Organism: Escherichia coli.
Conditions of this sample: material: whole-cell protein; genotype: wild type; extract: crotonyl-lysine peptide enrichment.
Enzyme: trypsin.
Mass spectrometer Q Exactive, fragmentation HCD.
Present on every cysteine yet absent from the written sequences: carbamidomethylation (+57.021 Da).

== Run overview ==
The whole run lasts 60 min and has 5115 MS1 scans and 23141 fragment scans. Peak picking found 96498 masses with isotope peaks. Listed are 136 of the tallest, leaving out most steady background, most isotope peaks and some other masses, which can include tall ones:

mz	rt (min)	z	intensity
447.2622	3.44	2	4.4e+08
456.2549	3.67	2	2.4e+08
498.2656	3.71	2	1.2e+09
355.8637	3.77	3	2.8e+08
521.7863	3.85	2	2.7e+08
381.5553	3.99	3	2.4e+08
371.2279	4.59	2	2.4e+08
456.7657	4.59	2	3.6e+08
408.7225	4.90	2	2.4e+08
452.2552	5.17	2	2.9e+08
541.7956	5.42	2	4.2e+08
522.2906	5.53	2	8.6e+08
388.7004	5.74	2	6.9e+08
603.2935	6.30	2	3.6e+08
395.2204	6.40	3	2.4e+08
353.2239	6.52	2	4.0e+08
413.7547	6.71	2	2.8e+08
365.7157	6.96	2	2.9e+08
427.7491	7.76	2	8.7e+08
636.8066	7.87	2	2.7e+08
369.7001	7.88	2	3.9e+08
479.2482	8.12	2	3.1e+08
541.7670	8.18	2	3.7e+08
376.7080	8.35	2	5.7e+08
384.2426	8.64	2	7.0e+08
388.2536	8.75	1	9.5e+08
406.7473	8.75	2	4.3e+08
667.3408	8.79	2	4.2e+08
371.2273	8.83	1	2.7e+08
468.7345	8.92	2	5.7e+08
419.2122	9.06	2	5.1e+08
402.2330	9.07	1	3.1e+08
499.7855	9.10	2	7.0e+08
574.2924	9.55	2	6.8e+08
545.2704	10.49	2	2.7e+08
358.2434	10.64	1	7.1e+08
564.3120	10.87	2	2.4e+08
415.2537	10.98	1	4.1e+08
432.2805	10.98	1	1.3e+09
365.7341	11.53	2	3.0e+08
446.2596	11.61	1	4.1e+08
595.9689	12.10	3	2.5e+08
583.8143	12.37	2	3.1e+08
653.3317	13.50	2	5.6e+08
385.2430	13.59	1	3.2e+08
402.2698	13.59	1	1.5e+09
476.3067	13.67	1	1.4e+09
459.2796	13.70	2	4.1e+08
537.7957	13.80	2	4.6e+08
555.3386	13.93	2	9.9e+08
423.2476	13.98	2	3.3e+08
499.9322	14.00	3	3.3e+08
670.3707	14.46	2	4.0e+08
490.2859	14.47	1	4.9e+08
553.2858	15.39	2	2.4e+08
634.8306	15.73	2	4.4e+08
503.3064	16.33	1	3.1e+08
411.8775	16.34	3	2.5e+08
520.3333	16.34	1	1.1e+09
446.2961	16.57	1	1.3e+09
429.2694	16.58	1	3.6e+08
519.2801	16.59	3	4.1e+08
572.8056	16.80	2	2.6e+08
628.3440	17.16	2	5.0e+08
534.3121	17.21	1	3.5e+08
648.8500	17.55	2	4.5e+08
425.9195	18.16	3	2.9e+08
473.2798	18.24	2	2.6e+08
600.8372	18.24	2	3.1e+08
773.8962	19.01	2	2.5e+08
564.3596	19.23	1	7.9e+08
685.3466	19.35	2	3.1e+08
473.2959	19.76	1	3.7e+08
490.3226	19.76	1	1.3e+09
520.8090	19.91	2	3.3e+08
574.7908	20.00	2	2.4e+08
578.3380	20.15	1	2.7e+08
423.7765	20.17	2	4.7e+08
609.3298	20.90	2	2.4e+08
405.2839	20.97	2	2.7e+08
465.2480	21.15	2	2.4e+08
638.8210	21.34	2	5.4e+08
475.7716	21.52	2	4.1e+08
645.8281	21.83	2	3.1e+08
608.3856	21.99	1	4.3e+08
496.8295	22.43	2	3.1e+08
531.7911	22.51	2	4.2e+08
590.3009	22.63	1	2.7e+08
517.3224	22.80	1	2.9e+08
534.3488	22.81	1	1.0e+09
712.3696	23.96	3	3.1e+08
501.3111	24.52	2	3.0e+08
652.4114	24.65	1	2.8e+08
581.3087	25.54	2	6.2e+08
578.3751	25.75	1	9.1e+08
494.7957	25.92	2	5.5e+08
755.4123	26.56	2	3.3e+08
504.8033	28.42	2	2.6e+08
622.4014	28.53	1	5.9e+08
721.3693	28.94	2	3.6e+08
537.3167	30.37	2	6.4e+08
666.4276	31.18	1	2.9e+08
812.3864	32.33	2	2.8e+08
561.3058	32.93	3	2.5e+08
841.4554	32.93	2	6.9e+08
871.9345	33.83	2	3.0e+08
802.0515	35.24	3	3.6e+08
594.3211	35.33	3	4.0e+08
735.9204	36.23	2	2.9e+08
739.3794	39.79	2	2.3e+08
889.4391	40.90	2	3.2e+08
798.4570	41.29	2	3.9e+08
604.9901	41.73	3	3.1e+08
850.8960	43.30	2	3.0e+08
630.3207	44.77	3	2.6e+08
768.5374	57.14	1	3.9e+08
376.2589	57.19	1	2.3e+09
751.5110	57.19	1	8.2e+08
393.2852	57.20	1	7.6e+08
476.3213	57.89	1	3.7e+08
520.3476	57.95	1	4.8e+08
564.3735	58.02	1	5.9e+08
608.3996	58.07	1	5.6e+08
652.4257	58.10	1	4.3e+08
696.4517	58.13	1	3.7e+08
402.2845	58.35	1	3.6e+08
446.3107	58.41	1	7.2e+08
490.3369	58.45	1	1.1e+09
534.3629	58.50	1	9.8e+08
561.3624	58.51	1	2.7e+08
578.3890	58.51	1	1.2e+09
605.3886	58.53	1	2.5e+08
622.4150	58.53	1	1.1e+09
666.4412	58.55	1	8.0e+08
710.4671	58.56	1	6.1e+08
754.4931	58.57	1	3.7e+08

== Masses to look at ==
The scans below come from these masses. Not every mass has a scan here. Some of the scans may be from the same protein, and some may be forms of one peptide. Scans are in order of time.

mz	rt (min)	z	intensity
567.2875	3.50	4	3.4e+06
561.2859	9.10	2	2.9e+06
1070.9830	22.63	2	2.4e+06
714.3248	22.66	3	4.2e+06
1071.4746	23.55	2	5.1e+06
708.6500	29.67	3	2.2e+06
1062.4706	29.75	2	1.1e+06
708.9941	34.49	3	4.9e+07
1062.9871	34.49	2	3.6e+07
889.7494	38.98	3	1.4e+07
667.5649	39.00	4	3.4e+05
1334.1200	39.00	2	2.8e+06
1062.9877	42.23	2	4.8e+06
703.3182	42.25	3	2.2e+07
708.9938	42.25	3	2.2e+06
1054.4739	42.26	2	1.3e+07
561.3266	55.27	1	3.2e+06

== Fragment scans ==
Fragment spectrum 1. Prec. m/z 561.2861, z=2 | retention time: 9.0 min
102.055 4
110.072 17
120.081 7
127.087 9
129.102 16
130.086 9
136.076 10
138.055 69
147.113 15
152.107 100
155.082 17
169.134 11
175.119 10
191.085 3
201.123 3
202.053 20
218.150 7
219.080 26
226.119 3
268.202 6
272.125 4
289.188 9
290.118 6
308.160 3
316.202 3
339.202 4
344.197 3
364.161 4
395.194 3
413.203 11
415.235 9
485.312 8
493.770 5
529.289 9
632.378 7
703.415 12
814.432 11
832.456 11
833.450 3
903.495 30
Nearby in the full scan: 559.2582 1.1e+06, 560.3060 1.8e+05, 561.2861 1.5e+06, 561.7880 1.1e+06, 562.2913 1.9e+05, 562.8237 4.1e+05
Interpretation: AM(ox)AEAFK(cr)AAK
Probability: 0.90
Could also be: -
Protein: Small ribosomal subunit protein bS1 (rpsA, P0AG69)
Identified fragments: 102.06 is immonium E | 120.08 is immonium F | 129.10 is y1-H2O | 130.09 is y1-NH3 | 147.11 is y1 | 155.08 is b2-CH4SO | 191.09 is a2 | 201.12 is y2-NH3 | 218.15 is y2 | 219.08 is b2 | 226.12 is b3-CH4SO | 272.13 is internal AEA | 289.19 is y3 | 290.12 is b3 | 339.20 is internal K(cr)AA | 415.24 is internal AFK(cr) | 485.31 is y4 | 529.29 is prec-CH4SO^2+ | 632.38 is y5 | 703.42 is y6 | 832.46 is y7 | 903.50 is y8

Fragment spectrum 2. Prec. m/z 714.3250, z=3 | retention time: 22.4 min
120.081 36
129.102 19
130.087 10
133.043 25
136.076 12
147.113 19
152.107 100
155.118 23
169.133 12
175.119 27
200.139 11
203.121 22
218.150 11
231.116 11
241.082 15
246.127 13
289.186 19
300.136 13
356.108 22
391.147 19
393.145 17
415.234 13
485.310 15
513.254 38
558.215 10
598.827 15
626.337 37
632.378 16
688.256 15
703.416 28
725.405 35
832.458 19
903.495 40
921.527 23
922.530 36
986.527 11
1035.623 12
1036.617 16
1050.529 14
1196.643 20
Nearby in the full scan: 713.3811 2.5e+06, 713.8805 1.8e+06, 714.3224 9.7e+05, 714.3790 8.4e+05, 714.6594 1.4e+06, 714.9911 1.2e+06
Relative to scan 1, this peptide measures about 1019.40 Da heavier. Shared peaks include scan 1's y1, y2, y3, y4, y5, y6, y7 and y8.
Interpretation: QEDANFSNNAM(ox)AEAFK(cr)AAK
Probability: 0.99
Could also be: -
Protein: Small ribosomal subunit protein bS1 (rpsA, P0AG69)
Identified fragments: 120.08 is immonium F | 129.10 is y1-H2O | 130.09 is y1-NH3 | 147.11 is y1 | 200.14 is y2-H2O | 218.15 is y2 | 241.08 is b2-NH3 | 289.19 is y3 | 356.11 is b3-NH3 | 415.23 is internal AFK(cr) | 485.31 is y4 | 558.22 is b5 | 632.38 is y5 | 688.26 is b6-NH3 | 703.42 is y6 | 832.46 is y7 | 903.50 is y8 | 986.53 is y9-CH4SO | 1050.53 is y9

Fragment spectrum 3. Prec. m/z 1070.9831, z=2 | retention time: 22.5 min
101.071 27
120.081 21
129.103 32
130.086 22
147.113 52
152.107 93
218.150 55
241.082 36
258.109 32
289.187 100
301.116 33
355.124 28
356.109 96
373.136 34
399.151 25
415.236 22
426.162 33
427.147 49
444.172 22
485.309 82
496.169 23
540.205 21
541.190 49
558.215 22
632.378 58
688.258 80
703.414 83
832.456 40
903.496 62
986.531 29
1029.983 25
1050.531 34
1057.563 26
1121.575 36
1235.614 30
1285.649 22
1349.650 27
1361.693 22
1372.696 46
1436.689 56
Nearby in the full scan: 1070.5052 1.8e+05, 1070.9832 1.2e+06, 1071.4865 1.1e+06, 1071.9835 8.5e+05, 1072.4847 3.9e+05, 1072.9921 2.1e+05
Same neutral mass as scan 2, in a different charge state and at about the same time. Shared peaks include that scan's y2, y3, y4, y5, y6, y7, y8 and y9.
Interpretation: QEDANFSNNAM(ox)AEAFK(cr)AAK
Probability: 0.99
Could also be: -
Protein: Small ribosomal subunit protein bS1 (rpsA, P0AG69)
Identified fragments: 101.07 is a1 | 120.08 is immonium F | 129.10 is y1-H2O | 130.09 is y1-NH3 | 147.11 is y1 | 218.15 is y2 | 241.08 is b2-NH3 | 258.11 is b2 | 289.19 is y3 | 301.12 is internal DAN | 355.12 is b3-H2O | 356.11 is b3-NH3 | 373.14 is b3 | 415.24 is internal AFK(cr) | 426.16 is b4-H2O | 427.15 is b4-NH3 | 444.17 is b4 | 485.31 is y4 | 540.21 is b5-H2O | 541.19 is b5-NH3 | 558.22 is b5 | 632.38 is y5 | 688.26 is b6-NH3 | 703.41 is y6 | 832.46 is y7 | 903.50 is y8 | 986.53 is y9-CH4SO | 1050.53 is y9 | 1057.56 is y10-CH4SO | 1121.58 is y10 | 1235.61 is y11 | 1285.65 is y12-CH4SO | 1349.65 is y12 | 1372.70 is y13-CH4SO | 1436.69 is y13

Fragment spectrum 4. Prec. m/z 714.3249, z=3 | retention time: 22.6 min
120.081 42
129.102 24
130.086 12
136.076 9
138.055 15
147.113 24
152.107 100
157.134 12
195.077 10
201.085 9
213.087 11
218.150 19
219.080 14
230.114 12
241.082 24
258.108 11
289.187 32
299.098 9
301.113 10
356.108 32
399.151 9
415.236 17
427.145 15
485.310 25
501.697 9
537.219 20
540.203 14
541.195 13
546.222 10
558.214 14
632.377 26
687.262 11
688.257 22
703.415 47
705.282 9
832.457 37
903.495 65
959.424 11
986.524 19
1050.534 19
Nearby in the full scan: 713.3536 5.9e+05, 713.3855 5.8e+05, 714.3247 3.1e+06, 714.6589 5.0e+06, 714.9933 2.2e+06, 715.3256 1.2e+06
Same precursor as scan 2 and at about the same time. The peaks in common include that scan's y2, y3, y4, y5, y6, y7, y8 and y9.
Interpretation: QEDANFSNNAM(ox)AEAFK(cr)AAK
Probability: 0.99
Could also be: -
Protein: Small ribosomal subunit protein bS1 (rpsA, P0AG69)
Identified fragments: 120.08 is immonium F | 129.10 is y1-H2O | 130.09 is y1-NH3 | 147.11 is y1 | 201.09 is internal AE | 218.15 is y2 | 219.08 is internal AM(ox) | 230.11 is a2 | 241.08 is b2-NH3 | 258.11 is b2 | 289.19 is y3 | 301.11 is internal DAN | 356.11 is b3-NH3 | 415.24 is internal AFK(cr) | 427.15 is b4-NH3 | 485.31 is y4 | 540.20 is b5-H2O | 558.21 is b5 | 632.38 is y5 | 688.26 is b6-NH3 | 703.42 is y6 | 705.28 is b6 | 832.46 is y7 | 903.50 is y8 | 986.52 is y9-CH4SO | 1050.53 is y9

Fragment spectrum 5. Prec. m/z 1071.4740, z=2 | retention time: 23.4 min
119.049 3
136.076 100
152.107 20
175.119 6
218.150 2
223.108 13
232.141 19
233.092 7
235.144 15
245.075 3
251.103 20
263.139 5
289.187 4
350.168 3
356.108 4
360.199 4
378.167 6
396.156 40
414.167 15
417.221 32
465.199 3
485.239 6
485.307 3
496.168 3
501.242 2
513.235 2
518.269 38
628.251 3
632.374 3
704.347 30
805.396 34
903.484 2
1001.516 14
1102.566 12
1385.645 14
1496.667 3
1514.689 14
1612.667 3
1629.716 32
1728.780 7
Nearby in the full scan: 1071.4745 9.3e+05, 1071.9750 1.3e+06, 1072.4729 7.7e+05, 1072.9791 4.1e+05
Interpretation: QEDAN(deam)FSNNAM(ox)AEAFK(cr)AAK
Probability: 0.15
Could also be: QEDANFSNN(deam)AM(ox)AEAFK(cr)AAK (0.10); QEDANFSN(deam)NAM(ox)AEAFK(cr)AAK (0.10); something unlisted (0.65)
Protein: Small ribosomal subunit protein bS1 (rpsA, P0AG69), if the peptide is right
Identified fragments (top candidate): 218.15 is y2 | 289.19 is y3 | 356.11 is b3-NH3 | 485.31 is y4 | 632.37 is y5 | 903.48 is y8

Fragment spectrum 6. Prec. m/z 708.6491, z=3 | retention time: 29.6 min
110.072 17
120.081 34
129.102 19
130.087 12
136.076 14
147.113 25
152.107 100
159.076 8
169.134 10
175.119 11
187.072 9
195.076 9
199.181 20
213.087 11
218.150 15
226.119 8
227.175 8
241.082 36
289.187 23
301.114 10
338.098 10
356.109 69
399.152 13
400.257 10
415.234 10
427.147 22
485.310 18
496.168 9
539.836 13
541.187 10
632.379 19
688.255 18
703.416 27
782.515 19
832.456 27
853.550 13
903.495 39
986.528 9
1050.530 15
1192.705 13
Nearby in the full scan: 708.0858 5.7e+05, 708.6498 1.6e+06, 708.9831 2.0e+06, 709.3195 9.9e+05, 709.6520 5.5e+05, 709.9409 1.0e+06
Compared with scan 3, this peptide measures about 17.03 Da lighter. Recurring here: that scan's y2, y3, y4, y5, y6, y7, y8 and y9. Moved by the same mass: that scan's b2 to 241.08, b3 to 356.11, b4 to 427.15, b5 to 541.19.
Interpretation: (pyro)-QEDANFSNNAM(ox)AEAFK(cr)AAK
Probability: 0.99
Could also be: -
Protein: Small ribosomal subunit protein bS1 (rpsA, P0AG69)
Identified fragments: 120.08 is immonium F | 129.10 is y1-H2O | 130.09 is y1-NH3 | 147.11 is y1 | 159.08 is internal DA-CO | 187.07 is internal DA | 213.09 is a2 | 218.15 is y2 | 241.08 is b2 | 289.19 is y3 | 301.11 is internal DAN | 338.10 is b3-H2O | 356.11 is b3 | 399.15 is a4 | 415.23 is internal AFK(cr) | 427.15 is b4 | 485.31 is y4 | 541.19 is b5 | 632.38 is y5 | 688.26 is b6 | 703.42 is y6 | 832.46 is y7 | 903.50 is y8 | 986.53 is y9-CH4SO | 1050.53 is y9

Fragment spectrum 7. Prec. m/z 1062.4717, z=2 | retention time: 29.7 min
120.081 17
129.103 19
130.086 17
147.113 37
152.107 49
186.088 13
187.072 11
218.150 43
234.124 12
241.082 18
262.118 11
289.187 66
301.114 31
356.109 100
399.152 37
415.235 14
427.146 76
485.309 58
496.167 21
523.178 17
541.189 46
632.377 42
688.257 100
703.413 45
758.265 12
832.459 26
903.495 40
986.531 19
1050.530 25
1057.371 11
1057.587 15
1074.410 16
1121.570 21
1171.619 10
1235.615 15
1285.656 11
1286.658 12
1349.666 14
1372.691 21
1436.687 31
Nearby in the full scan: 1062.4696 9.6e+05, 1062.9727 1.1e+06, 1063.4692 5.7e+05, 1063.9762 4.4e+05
The same neutral mass as scan 6, at another charge and at about the same time. Recurring here: that scan's y2, y3, y4, y5, y6, y7, y8 and y9.
Interpretation: (pyro)-QEDANFSNNAM(ox)AEAFK(cr)AAK
Probability: 0.99
Could also be: -
Protein: Small ribosomal subunit protein bS1 (rpsA, P0AG69)
Identified fragments: 120.08 is immonium F | 129.10 is y1-H2O | 130.09 is y1-NH3 | 147.11 is y1 | 186.09 is internal AN | 187.07 is internal DA | 218.15 is y2 | 234.12 is internal NF-CO | 241.08 is b2 | 262.12 is internal NF | 289.19 is y3 | 301.11 is internal DAN | 356.11 is b3 | 399.15 is a4 | 415.24 is internal AFK(cr) | 427.15 is b4 | 485.31 is y4 | 523.18 is b5-H2O | 541.19 is b5 | 632.38 is y5 | 688.26 is b6 | 703.41 is y6 | 758.27 is b7-NH3 | 832.46 is y7 | 903.50 is y8 | 986.53 is y9-CH4SO | 1050.53 is y9 | 1074.41 is b10 | 1121.57 is y10 | 1171.62 is y11-CH4SO | 1235.62 is y11 | 1285.66 is y12-CH4SO | 1286.66 is y12-CH4SO iso1 | 1372.69 is y13-CH4SO | 1436.69 is y13

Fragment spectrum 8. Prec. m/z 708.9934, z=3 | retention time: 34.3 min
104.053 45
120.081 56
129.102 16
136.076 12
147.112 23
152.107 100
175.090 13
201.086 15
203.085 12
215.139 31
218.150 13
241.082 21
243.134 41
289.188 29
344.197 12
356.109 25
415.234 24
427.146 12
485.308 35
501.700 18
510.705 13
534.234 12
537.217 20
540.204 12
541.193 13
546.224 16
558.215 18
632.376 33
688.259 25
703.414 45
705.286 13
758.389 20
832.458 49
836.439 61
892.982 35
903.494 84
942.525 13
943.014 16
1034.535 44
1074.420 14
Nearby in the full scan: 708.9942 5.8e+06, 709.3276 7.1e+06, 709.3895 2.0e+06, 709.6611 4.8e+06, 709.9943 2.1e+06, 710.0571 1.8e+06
Relative to scan 3, the neutral mass is about 15.99 Da lighter. The peaks in common include scan 3's y1, y2, y3, y4, y5, y6, y7 and y8. Shifted by that mass: that scan's y9 to 1034.54.
Interpretation: QEDANFSNNAMAEAFK(cr)AAK
Probability: 0.99
Could also be: -
Protein: Small ribosomal subunit protein bS1 (rpsA, P0AG69)
Identified fragments: 104.05 is immonium M | 120.08 is immonium F | 129.10 is y1-H2O | 147.11 is y1 | 175.09 is internal AM-CO | 201.09 is internal AE | 203.09 is internal AM | 218.15 is y2 | 241.08 is b2-NH3 | 289.19 is y3 | 344.20 is internal FK(cr) | 356.11 is b3-NH3 | 415.23 is internal AFK(cr) | 427.15 is b4-NH3 | 485.31 is y4 | 540.20 is b5-H2O | 541.19 is b5-NH3 | 558.22 is b5 | 632.38 is y5 | 688.26 is b6-NH3 | 703.41 is y6 | 705.29 is b6 | 832.46 is y7 | 903.49 is y8 | 1034.54 is y9 | 1074.42 is b10-NH3

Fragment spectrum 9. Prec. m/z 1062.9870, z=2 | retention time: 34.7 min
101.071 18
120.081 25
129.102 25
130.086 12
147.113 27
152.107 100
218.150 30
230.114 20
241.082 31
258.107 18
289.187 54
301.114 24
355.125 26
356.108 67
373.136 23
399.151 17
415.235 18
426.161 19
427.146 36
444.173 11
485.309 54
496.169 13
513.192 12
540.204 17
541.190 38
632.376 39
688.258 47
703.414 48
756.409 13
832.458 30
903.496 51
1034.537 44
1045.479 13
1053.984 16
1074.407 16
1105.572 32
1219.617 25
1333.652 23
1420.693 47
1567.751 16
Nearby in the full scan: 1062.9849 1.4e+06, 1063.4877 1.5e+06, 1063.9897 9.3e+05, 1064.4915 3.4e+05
The same neutral mass as scan 8, in a different charge state and at about the same time. Recurring here: scan 8's y2, y3, y4, y5, y6, y7, y8 and y9.
Interpretation: QEDANFSNNAMAEAFK(cr)AAK
Probability: 0.99
Could also be: -
Protein: Small ribosomal subunit protein bS1 (rpsA, P0AG69)
Identified fragments: 101.07 is a1 | 120.08 is immonium F | 129.10 is y1-H2O | 130.09 is y1-NH3 | 147.11 is y1 | 218.15 is y2 | 230.11 is a2 | 241.08 is b2-NH3 | 258.11 is b2 | 289.19 is y3 | 301.11 is internal DAN | 355.13 is b3-H2O | 356.11 is b3-NH3 | 373.14 is b3 | 415.24 is internal AFK(cr) | 426.16 is b4-H2O | 427.15 is b4-NH3 | 444.17 is b4 | 485.31 is y4 | 540.20 is b5-H2O | 541.19 is b5-NH3 | 632.38 is y5 | 688.26 is b6-NH3 | 703.41 is y6 | 832.46 is y7 | 903.50 is y8 | 1034.54 is y9 | 1053.98 is prec-H2O^2+ | 1074.41 is b10-NH3 | 1105.57 is y10 | 1219.62 is y11 | 1333.65 is y12 | 1420.69 is y13 | 1567.75 is y14

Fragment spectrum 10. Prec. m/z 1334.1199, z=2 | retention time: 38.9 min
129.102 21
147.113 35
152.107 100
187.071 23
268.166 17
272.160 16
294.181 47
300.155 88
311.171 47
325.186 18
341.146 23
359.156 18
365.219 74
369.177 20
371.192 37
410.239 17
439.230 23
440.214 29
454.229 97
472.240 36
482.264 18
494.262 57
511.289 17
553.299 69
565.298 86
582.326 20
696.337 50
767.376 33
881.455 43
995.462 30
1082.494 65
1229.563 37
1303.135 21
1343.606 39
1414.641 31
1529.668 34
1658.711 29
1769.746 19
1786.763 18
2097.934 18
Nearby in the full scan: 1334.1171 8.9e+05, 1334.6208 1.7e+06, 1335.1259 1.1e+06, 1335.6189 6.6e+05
Interpretation: DAIATVNK(cr)QEDANFSNNAMAEAFK
Probability: 0.99
Could also be: -
Protein: Small ribosomal subunit protein bS1 (rpsA, P0AG69)
Identified fragments: 129.10 is y1-H2O | 147.11 is y1 | 187.07 is b2 | 272.16 is a3 | 294.18 is y2 | 300.16 is b3 | 311.17 is internal NK(cr) | 325.19 is internal K(cr)Q | 365.22 is y3 | 371.19 is b4 | 410.24 is internal VNK(cr) | 439.23 is internal NK(cr)Q | 454.23 is b5-H2O | 472.24 is b5 | 494.26 is y4 | 511.29 is internal TVNK(cr) | 553.30 is b6-H2O | 565.30 is y5 | 696.34 is y6 | 767.38 is y7 | 995.46 is y9 | 1082.49 is y10 | 1229.56 is y11 | 1343.61 is y12 | 1414.64 is y13 | 1529.67 is y14 | 1658.71 is y15 | 1769.75 is y16-NH3 | 1786.76 is y16

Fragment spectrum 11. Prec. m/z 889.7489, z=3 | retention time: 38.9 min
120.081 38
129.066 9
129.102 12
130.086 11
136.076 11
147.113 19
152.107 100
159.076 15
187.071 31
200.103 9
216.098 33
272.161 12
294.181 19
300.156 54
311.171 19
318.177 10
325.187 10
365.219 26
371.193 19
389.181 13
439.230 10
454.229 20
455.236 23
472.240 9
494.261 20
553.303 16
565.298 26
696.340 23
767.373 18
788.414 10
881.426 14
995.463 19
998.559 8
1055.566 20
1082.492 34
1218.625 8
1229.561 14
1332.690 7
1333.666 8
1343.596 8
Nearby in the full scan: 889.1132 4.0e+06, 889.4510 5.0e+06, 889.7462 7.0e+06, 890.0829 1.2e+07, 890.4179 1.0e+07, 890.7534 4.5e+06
Same neutral mass as scan 10, at another charge and at about the same time. Shared peaks include that scan's y4, y5, y6, y7, y9, y10, y11 and y12.
Interpretation: DAIATVNK(cr)QEDANFSNNAMAEAFK
Probability: 0.99
Could also be: -
Protein: Small ribosomal subunit protein bS1 (rpsA, P0AG69)
Identified fragments: 120.08 is immonium F | 129.10 is y1-H2O | 130.09 is y1-NH3 | 147.11 is y1 | 159.08 is a2 | 187.07 is b2 | 272.16 is a3 | 294.18 is y2 | 300.16 is b3 | 311.17 is internal NK(cr) | 325.19 is internal K(cr)Q | 365.22 is y3 | 371.19 is b4 | 439.23 is internal NK(cr)Q | 454.23 is b5-H2O | 472.24 is b5 | 494.26 is y4 | 553.30 is b6-H2O | 565.30 is y5 | 696.34 is y6 | 767.37 is y7 | 881.43 is y8 | 995.46 is y9 | 1082.49 is y10 | 1229.56 is y11 | 1343.60 is y12

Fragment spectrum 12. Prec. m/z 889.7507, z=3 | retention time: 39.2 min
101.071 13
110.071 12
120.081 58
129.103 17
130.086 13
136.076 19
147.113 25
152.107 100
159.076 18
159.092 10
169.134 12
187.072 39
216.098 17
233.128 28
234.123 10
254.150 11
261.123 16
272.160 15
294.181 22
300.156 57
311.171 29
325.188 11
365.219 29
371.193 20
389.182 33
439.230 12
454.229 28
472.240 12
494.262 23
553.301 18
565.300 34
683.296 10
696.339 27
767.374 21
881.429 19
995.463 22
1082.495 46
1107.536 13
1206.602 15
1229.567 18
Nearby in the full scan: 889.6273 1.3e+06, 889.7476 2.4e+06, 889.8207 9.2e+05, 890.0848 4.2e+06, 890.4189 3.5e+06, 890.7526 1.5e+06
Same neutral mass as scan 10, at another charge and at about the same time. Recurring here: that scan's y3, y4, y5, y6, y7, y9, y10 and y11.
Interpretation: DAIATVNK(cr)QEDANFSNNAMAEAFK
Probability: 0.99
Could also be: -
Protein: Small ribosomal subunit protein bS1 (rpsA, P0AG69)
Identified fragments: 101.07 is immonium Q | 120.08 is immonium F | 129.10 is y1-H2O | 130.09 is y1-NH3 | 147.11 is y1 | 159.08 is a2 | 187.07 is b2 | 272.16 is a3 | 294.18 is y2 | 300.16 is b3 | 311.17 is internal NK(cr) | 325.19 is internal K(cr)Q | 365.22 is y3 | 371.19 is b4 | 439.23 is internal NK(cr)Q | 454.23 is b5-H2O | 472.24 is b5 | 494.26 is y4 | 553.30 is b6-H2O | 565.30 is y5 | 696.34 is y6 | 767.37 is y7 | 995.46 is y9 | 1082.50 is y10 | 1229.57 is y11

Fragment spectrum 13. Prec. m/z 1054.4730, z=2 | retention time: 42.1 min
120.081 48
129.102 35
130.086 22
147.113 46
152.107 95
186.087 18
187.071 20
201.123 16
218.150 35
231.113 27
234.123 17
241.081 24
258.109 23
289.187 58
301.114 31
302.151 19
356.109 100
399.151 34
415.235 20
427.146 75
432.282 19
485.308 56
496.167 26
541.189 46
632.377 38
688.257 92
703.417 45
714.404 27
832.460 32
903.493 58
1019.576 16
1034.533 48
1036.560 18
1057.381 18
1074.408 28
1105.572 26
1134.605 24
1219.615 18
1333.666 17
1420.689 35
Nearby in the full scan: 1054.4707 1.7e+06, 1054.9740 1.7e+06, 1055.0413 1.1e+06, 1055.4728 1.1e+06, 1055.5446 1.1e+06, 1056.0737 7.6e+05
Relative to scan 6, this peptide measures about 15.99 Da lighter. The peaks in common include that scan's y1, y2, y3, y4, y5, y6, y7 and y8. Shifted by that mass: that scan's y9 to 1034.53.
Interpretation: (pyro)-QEDANFSNNAMAEAFK(cr)AAK
Probability: 0.99
Could also be: -
Protein: Small ribosomal subunit protein bS1 (rpsA, P0AG69)
Identified fragments: 120.08 is immonium F | 129.10 is y1-H2O | 130.09 is y1-NH3 | 147.11 is y1 | 186.09 is internal AN | 187.07 is internal DA | 201.12 is y2-NH3 | 218.15 is y2 | 241.08 is b2 | 289.19 is y3 | 301.11 is internal DAN | 356.11 is b3 | 399.15 is a4 | 415.24 is internal AFK(cr) | 427.15 is b4 | 485.31 is y4 | 541.19 is b5 | 632.38 is y5 | 688.26 is b6 | 703.42 is y6 | 832.46 is y7 | 903.49 is y8 | 1034.53 is y9 | 1057.38 is b10-NH3 | 1074.41 is b10 | 1105.57 is y10 | 1219.62 is y11 | 1333.67 is y12 | 1420.69 is y13

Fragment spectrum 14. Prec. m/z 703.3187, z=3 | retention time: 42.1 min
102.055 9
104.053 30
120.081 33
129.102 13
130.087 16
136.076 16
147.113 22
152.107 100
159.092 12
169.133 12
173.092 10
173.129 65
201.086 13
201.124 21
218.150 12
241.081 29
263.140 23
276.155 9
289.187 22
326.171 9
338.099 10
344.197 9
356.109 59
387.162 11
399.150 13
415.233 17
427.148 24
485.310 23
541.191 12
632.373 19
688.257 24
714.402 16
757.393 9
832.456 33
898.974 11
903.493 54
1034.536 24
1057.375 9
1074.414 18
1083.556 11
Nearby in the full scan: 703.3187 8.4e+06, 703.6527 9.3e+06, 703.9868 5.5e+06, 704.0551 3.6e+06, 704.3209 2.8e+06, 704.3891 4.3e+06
The same neutral mass as scan 13, at another charge and at about the same time. The peaks in common include scan 13's y1, y2, y3, y4, y5, y7, y8 and y9.
Interpretation: (pyro)-QEDANFSNNAMAEAFK(cr)AAK
Probability: 0.99
Could also be: -
Protein: Small ribosomal subunit protein bS1 (rpsA, P0AG69)
Identified fragments: 102.06 is immonium E | 104.05 is immonium M | 120.08 is immonium F | 129.10 is y1-H2O | 130.09 is y1-NH3 | 147.11 is y1 | 173.09 is internal AE-CO | 201.09 is internal AE | 201.12 is y2-NH3 | 218.15 is y2 | 241.08 is b2 | 289.19 is y3 | 338.10 is b3-H2O | 344.20 is internal FK(cr) | 356.11 is b3 | 387.16 is internal SNNA | 399.15 is a4 | 415.23 is internal AFK(cr) | 427.15 is b4 | 485.31 is y4 | 541.19 is b5 | 632.37 is y5 | 688.26 is b6 | 832.46 is y7 | 903.49 is y8 | 1034.54 is y9 | 1074.41 is b10

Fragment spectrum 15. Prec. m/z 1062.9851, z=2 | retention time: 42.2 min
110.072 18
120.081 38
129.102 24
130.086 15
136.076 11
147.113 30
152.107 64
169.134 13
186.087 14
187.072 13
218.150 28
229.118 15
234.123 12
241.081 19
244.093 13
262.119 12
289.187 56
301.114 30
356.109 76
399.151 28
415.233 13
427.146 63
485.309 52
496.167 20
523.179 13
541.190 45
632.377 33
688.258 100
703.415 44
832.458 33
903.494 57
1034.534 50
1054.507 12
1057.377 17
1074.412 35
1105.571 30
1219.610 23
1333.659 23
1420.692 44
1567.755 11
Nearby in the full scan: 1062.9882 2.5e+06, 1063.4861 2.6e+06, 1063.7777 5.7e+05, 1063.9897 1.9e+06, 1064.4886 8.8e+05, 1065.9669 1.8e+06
The same neutral mass as scan 8, at another charge, but 8 min later. Shared peaks include that scan's y2, y3, y4, y5, y6, y7, y8 and y9.
Interpretation: QEDANFSNNAMAEAFK(cr)AAK
Probability: 0.99
Could also be: -
Protein: Small ribosomal subunit protein bS1 (rpsA, P0AG69)
Identified fragments: 120.08 is immonium F | 129.10 is y1-H2O | 130.09 is y1-NH3 | 147.11 is y1 | 186.09 is internal AN | 187.07 is internal DA | 218.15 is y2 | 234.12 is internal NF-CO | 241.08 is b2-NH3 | 262.12 is internal NF | 289.19 is y3 | 301.11 is internal DAN | 356.11 is b3-NH3 | 415.23 is internal AFK(cr) | 427.15 is b4-NH3 | 485.31 is y4 | 541.19 is b5-NH3 | 632.38 is y5 | 688.26 is b6-NH3 | 703.42 is y6 | 832.46 is y7 | 903.49 is y8 | 1034.53 is y9 | 1074.41 is b10-NH3 | 1105.57 is y10 | 1219.61 is y11 | 1333.66 is y12 | 1420.69 is y13 | 1567.76 is y14

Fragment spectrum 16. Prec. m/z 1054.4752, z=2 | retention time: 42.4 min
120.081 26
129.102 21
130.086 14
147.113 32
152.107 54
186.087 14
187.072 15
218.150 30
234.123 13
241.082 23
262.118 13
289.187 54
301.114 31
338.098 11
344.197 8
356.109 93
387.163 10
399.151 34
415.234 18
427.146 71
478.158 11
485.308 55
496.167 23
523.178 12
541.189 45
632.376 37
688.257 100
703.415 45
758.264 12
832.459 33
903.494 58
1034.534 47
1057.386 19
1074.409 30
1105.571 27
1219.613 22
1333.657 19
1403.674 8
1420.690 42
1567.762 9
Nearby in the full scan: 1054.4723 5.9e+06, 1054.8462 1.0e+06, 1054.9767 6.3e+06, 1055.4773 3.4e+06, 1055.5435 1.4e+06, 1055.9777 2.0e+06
The same neutral mass as scan 14, in a different charge state and at about the same time. The peaks in common include that scan's y1, y2, y3, y4, y5, y7, y8 and y9.
Interpretation: (pyro)-QEDANFSNNAMAEAFK(cr)AAK
Probability: 0.99
Could also be: -
Protein: Small ribosomal subunit protein bS1 (rpsA, P0AG69)
Identified fragments: 120.08 is immonium F | 129.10 is y1-H2O | 130.09 is y1-NH3 | 147.11 is y1 | 186.09 is internal AN | 187.07 is internal DA | 218.15 is y2 | 234.12 is internal NF-CO | 241.08 is b2 | 262.12 is internal NF | 289.19 is y3 | 301.11 is internal DAN | 338.10 is b3-H2O | 344.20 is internal FK(cr) | 356.11 is b3 | 387.16 is internal SNNA | 399.15 is a4 | 415.23 is internal AFK(cr) | 427.15 is b4 | 485.31 is y4 | 523.18 is b5-H2O | 541.19 is b5 | 632.38 is y5 | 688.26 is b6 | 703.42 is y6 | 758.26 is b7-NH3 | 832.46 is y7 | 903.49 is y8 | 1034.53 is y9 | 1057.39 is b10-NH3 | 1074.41 is b10 | 1105.57 is y10 | 1219.61 is y11 | 1333.66 is y12 | 1403.67 is y13-NH3 | 1420.69 is y13 | 1567.76 is y14

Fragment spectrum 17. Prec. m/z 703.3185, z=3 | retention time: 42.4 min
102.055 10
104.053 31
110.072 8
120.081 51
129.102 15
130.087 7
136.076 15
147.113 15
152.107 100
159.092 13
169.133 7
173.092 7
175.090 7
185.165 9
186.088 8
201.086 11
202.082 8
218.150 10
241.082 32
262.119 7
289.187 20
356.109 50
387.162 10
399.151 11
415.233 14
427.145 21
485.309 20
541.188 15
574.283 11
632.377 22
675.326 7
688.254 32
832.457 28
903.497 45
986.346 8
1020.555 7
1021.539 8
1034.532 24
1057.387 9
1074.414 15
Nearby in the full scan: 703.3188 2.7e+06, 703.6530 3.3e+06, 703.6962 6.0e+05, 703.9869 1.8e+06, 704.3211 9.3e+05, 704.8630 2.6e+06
Same precursor as scan 14 and at about the same time. Recurring here: that scan's y1, y2, y3, y4, y5, y7, y8 and y9.
Interpretation: (pyro)-QEDANFSNNAMAEAFK(cr)AAK
Probability: 0.99
Could also be: -
Protein: Small ribosomal subunit protein bS1 (rpsA, P0AG69)
Identified fragments: 102.06 is immonium E | 104.05 is immonium M | 120.08 is immonium F | 129.10 is y1-H2O | 130.09 is y1-NH3 | 147.11 is y1 | 173.09 is internal AE-CO | 186.09 is internal AN | 201.09 is internal AE | 202.08 is internal SN | 218.15 is y2 | 241.08 is b2 | 262.12 is internal NF | 289.19 is y3 | 356.11 is b3 | 387.16 is internal SNNA | 399.15 is a4 | 415.23 is internal AFK(cr) | 427.15 is b4 | 485.31 is y4 | 541.19 is b5 | 632.38 is y5 | 688.25 is b6 | 832.46 is y7 | 903.50 is y8 | 986.35 is b9-NH3 | 1034.53 is y9 | 1057.39 is b10-NH3 | 1074.41 is b10

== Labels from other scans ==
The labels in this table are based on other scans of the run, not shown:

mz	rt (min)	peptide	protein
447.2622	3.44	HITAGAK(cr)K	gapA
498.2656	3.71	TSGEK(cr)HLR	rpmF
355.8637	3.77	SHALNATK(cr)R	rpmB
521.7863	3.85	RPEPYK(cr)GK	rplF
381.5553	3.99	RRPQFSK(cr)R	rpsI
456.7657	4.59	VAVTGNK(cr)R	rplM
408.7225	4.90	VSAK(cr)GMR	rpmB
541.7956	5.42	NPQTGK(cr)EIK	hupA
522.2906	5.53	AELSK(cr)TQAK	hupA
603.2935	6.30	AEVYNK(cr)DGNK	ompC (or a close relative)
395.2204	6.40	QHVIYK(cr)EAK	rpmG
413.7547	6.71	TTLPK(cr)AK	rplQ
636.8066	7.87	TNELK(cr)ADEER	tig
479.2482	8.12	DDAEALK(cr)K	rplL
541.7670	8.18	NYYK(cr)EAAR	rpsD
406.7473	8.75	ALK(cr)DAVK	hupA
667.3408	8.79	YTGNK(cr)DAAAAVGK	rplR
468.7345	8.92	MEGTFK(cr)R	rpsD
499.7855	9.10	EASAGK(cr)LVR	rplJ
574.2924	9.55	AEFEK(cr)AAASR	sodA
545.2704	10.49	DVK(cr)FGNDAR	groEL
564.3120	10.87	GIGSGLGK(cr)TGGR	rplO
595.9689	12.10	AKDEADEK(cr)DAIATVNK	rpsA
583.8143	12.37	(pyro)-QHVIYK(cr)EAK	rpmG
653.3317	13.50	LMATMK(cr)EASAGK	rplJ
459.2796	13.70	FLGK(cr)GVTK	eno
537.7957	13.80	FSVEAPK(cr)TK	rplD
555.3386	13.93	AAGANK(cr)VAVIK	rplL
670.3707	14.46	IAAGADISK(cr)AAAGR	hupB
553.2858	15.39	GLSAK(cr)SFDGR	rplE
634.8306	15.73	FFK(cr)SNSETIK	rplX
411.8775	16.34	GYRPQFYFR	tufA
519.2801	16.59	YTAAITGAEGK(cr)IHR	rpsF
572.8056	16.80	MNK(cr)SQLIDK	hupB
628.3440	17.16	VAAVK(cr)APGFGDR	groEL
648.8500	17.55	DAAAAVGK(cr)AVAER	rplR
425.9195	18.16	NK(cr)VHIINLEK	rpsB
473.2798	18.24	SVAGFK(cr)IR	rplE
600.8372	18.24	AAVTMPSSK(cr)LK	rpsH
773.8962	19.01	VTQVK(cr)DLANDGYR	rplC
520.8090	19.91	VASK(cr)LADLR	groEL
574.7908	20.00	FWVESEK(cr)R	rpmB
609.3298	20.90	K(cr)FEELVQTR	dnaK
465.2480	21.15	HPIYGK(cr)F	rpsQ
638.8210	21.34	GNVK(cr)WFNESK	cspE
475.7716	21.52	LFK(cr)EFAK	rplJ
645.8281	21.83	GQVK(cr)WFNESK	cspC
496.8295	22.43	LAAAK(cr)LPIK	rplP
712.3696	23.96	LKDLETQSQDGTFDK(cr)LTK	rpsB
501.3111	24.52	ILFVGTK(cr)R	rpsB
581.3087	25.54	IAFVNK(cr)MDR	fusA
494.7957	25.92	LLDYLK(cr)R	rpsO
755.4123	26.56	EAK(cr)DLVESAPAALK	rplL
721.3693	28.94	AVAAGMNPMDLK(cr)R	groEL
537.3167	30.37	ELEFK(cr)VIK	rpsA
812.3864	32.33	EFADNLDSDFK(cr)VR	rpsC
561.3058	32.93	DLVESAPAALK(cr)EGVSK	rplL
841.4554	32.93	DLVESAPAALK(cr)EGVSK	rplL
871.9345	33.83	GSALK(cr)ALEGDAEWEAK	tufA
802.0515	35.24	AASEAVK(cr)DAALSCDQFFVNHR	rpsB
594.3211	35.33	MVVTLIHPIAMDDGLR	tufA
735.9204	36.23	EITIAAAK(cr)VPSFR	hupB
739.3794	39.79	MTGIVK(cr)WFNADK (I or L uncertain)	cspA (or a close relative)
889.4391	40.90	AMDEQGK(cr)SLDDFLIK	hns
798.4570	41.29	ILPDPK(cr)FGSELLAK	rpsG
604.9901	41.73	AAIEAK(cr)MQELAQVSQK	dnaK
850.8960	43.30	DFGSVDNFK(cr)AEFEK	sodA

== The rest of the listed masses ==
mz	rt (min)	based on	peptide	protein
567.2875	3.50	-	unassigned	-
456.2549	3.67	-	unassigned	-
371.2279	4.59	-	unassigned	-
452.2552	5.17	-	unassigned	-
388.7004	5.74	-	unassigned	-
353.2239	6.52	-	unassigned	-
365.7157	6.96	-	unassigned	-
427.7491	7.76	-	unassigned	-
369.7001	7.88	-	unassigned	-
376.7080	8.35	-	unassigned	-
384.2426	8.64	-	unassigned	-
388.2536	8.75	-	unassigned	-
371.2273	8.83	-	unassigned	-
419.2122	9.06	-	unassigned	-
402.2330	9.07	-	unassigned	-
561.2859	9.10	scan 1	AM(ox)AEAFK(cr)AAK	rpsA
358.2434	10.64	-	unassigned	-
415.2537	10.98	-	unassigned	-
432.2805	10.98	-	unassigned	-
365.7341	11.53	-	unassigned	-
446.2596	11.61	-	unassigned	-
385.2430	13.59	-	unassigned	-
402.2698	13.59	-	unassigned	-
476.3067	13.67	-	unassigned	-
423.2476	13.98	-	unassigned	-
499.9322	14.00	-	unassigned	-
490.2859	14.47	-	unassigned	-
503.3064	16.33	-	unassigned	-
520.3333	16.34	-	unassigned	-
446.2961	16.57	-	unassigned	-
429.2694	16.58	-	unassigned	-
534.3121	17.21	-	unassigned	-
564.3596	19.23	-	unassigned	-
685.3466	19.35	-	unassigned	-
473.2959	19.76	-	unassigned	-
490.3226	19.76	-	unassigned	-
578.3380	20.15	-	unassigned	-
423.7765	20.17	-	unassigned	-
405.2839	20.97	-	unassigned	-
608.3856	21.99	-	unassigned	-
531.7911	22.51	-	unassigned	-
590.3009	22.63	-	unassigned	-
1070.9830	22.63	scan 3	QEDANFSNNAM(ox)AEAFK(cr)AAK	rpsA
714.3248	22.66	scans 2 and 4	QEDANFSNNAM(ox)AEAFK(cr)AAK	rpsA
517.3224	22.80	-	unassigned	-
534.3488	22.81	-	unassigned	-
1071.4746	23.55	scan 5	QEDAN(deam)FSNNAM(ox)AEAFK(cr)AAK (only a guess)	rpsA, if the peptide is right
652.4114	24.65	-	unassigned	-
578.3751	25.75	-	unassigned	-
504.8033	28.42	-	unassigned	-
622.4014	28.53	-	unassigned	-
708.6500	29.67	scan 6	(pyro)-QEDANFSNNAM(ox)AEAFK(cr)AAK	rpsA
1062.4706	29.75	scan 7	(pyro)-QEDANFSNNAM(ox)AEAFK(cr)AAK	rpsA
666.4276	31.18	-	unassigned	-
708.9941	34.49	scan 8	QEDANFSNNAMAEAFK(cr)AAK	rpsA
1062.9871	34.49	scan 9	QEDANFSNNAMAEAFK(cr)AAK	rpsA
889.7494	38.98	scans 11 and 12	DAIATVNK(cr)QEDANFSNNAMAEAFK	rpsA
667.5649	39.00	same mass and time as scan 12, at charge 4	DAIATVNK(cr)QEDANFSNNAMAEAFK	rpsA
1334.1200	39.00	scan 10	DAIATVNK(cr)QEDANFSNNAMAEAFK	rpsA
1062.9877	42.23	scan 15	QEDANFSNNAMAEAFK(cr)AAK	rpsA
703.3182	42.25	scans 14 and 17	(pyro)-QEDANFSNNAMAEAFK(cr)AAK	rpsA
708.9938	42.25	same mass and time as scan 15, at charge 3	QEDANFSNNAMAEAFK(cr)AAK	rpsA
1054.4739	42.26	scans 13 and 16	(pyro)-QEDANFSNNAMAEAFK(cr)AAK	rpsA
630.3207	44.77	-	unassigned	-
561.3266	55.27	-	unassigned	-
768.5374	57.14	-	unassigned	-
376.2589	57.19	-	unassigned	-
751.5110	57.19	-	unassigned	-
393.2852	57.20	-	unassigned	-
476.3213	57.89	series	likely an ethoxylated polymer, one of a series with steps of C2H4O	-
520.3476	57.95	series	likely an ethoxylated polymer, one of a series with steps of C2H4O	-
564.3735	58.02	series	likely an ethoxylated polymer, one of a series with steps of C2H4O	-
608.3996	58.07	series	likely an ethoxylated polymer, one of a series with steps of C2H4O	-
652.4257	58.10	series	likely an ethoxylated polymer, one of a series with steps of C2H4O	-
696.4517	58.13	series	likely an ethoxylated polymer, one of a series with steps of C2H4O	-
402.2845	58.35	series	likely an ethoxylated polymer, one of a series with steps of C2H4O	-
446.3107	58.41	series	likely an ethoxylated polymer, one of a series with steps of C2H4O	-
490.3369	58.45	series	likely an ethoxylated polymer, one of a series with steps of C2H4O	-
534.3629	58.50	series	likely an ethoxylated polymer, one of a series with steps of C2H4O	-
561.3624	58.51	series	likely an ethoxylated polymer, one of a series with steps of C2H4O	-
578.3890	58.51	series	likely an ethoxylated polymer, one of a series with steps of C2H4O	-
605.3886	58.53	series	likely an ethoxylated polymer, one of a series with steps of C2H4O	-
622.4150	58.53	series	likely an ethoxylated polymer, one of a series with steps of C2H4O	-
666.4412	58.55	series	likely an ethoxylated polymer, one of a series with steps of C2H4O	-
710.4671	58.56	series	likely an ethoxylated polymer, one of a series with steps of C2H4O	-
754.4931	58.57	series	likely an ethoxylated polymer, one of a series with steps of C2H4O	-

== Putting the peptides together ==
- Scans 1, 2, 3, 4, 6, 7, 8, 9, 10, 11, 12, 13, 14, 15, 16 and 17: 3 peptides of Small ribosomal subunit protein bS1 (rpsA, P0AG69). These scans cover residues 529-555 of its 557 residues. Scan 5 may belong here too.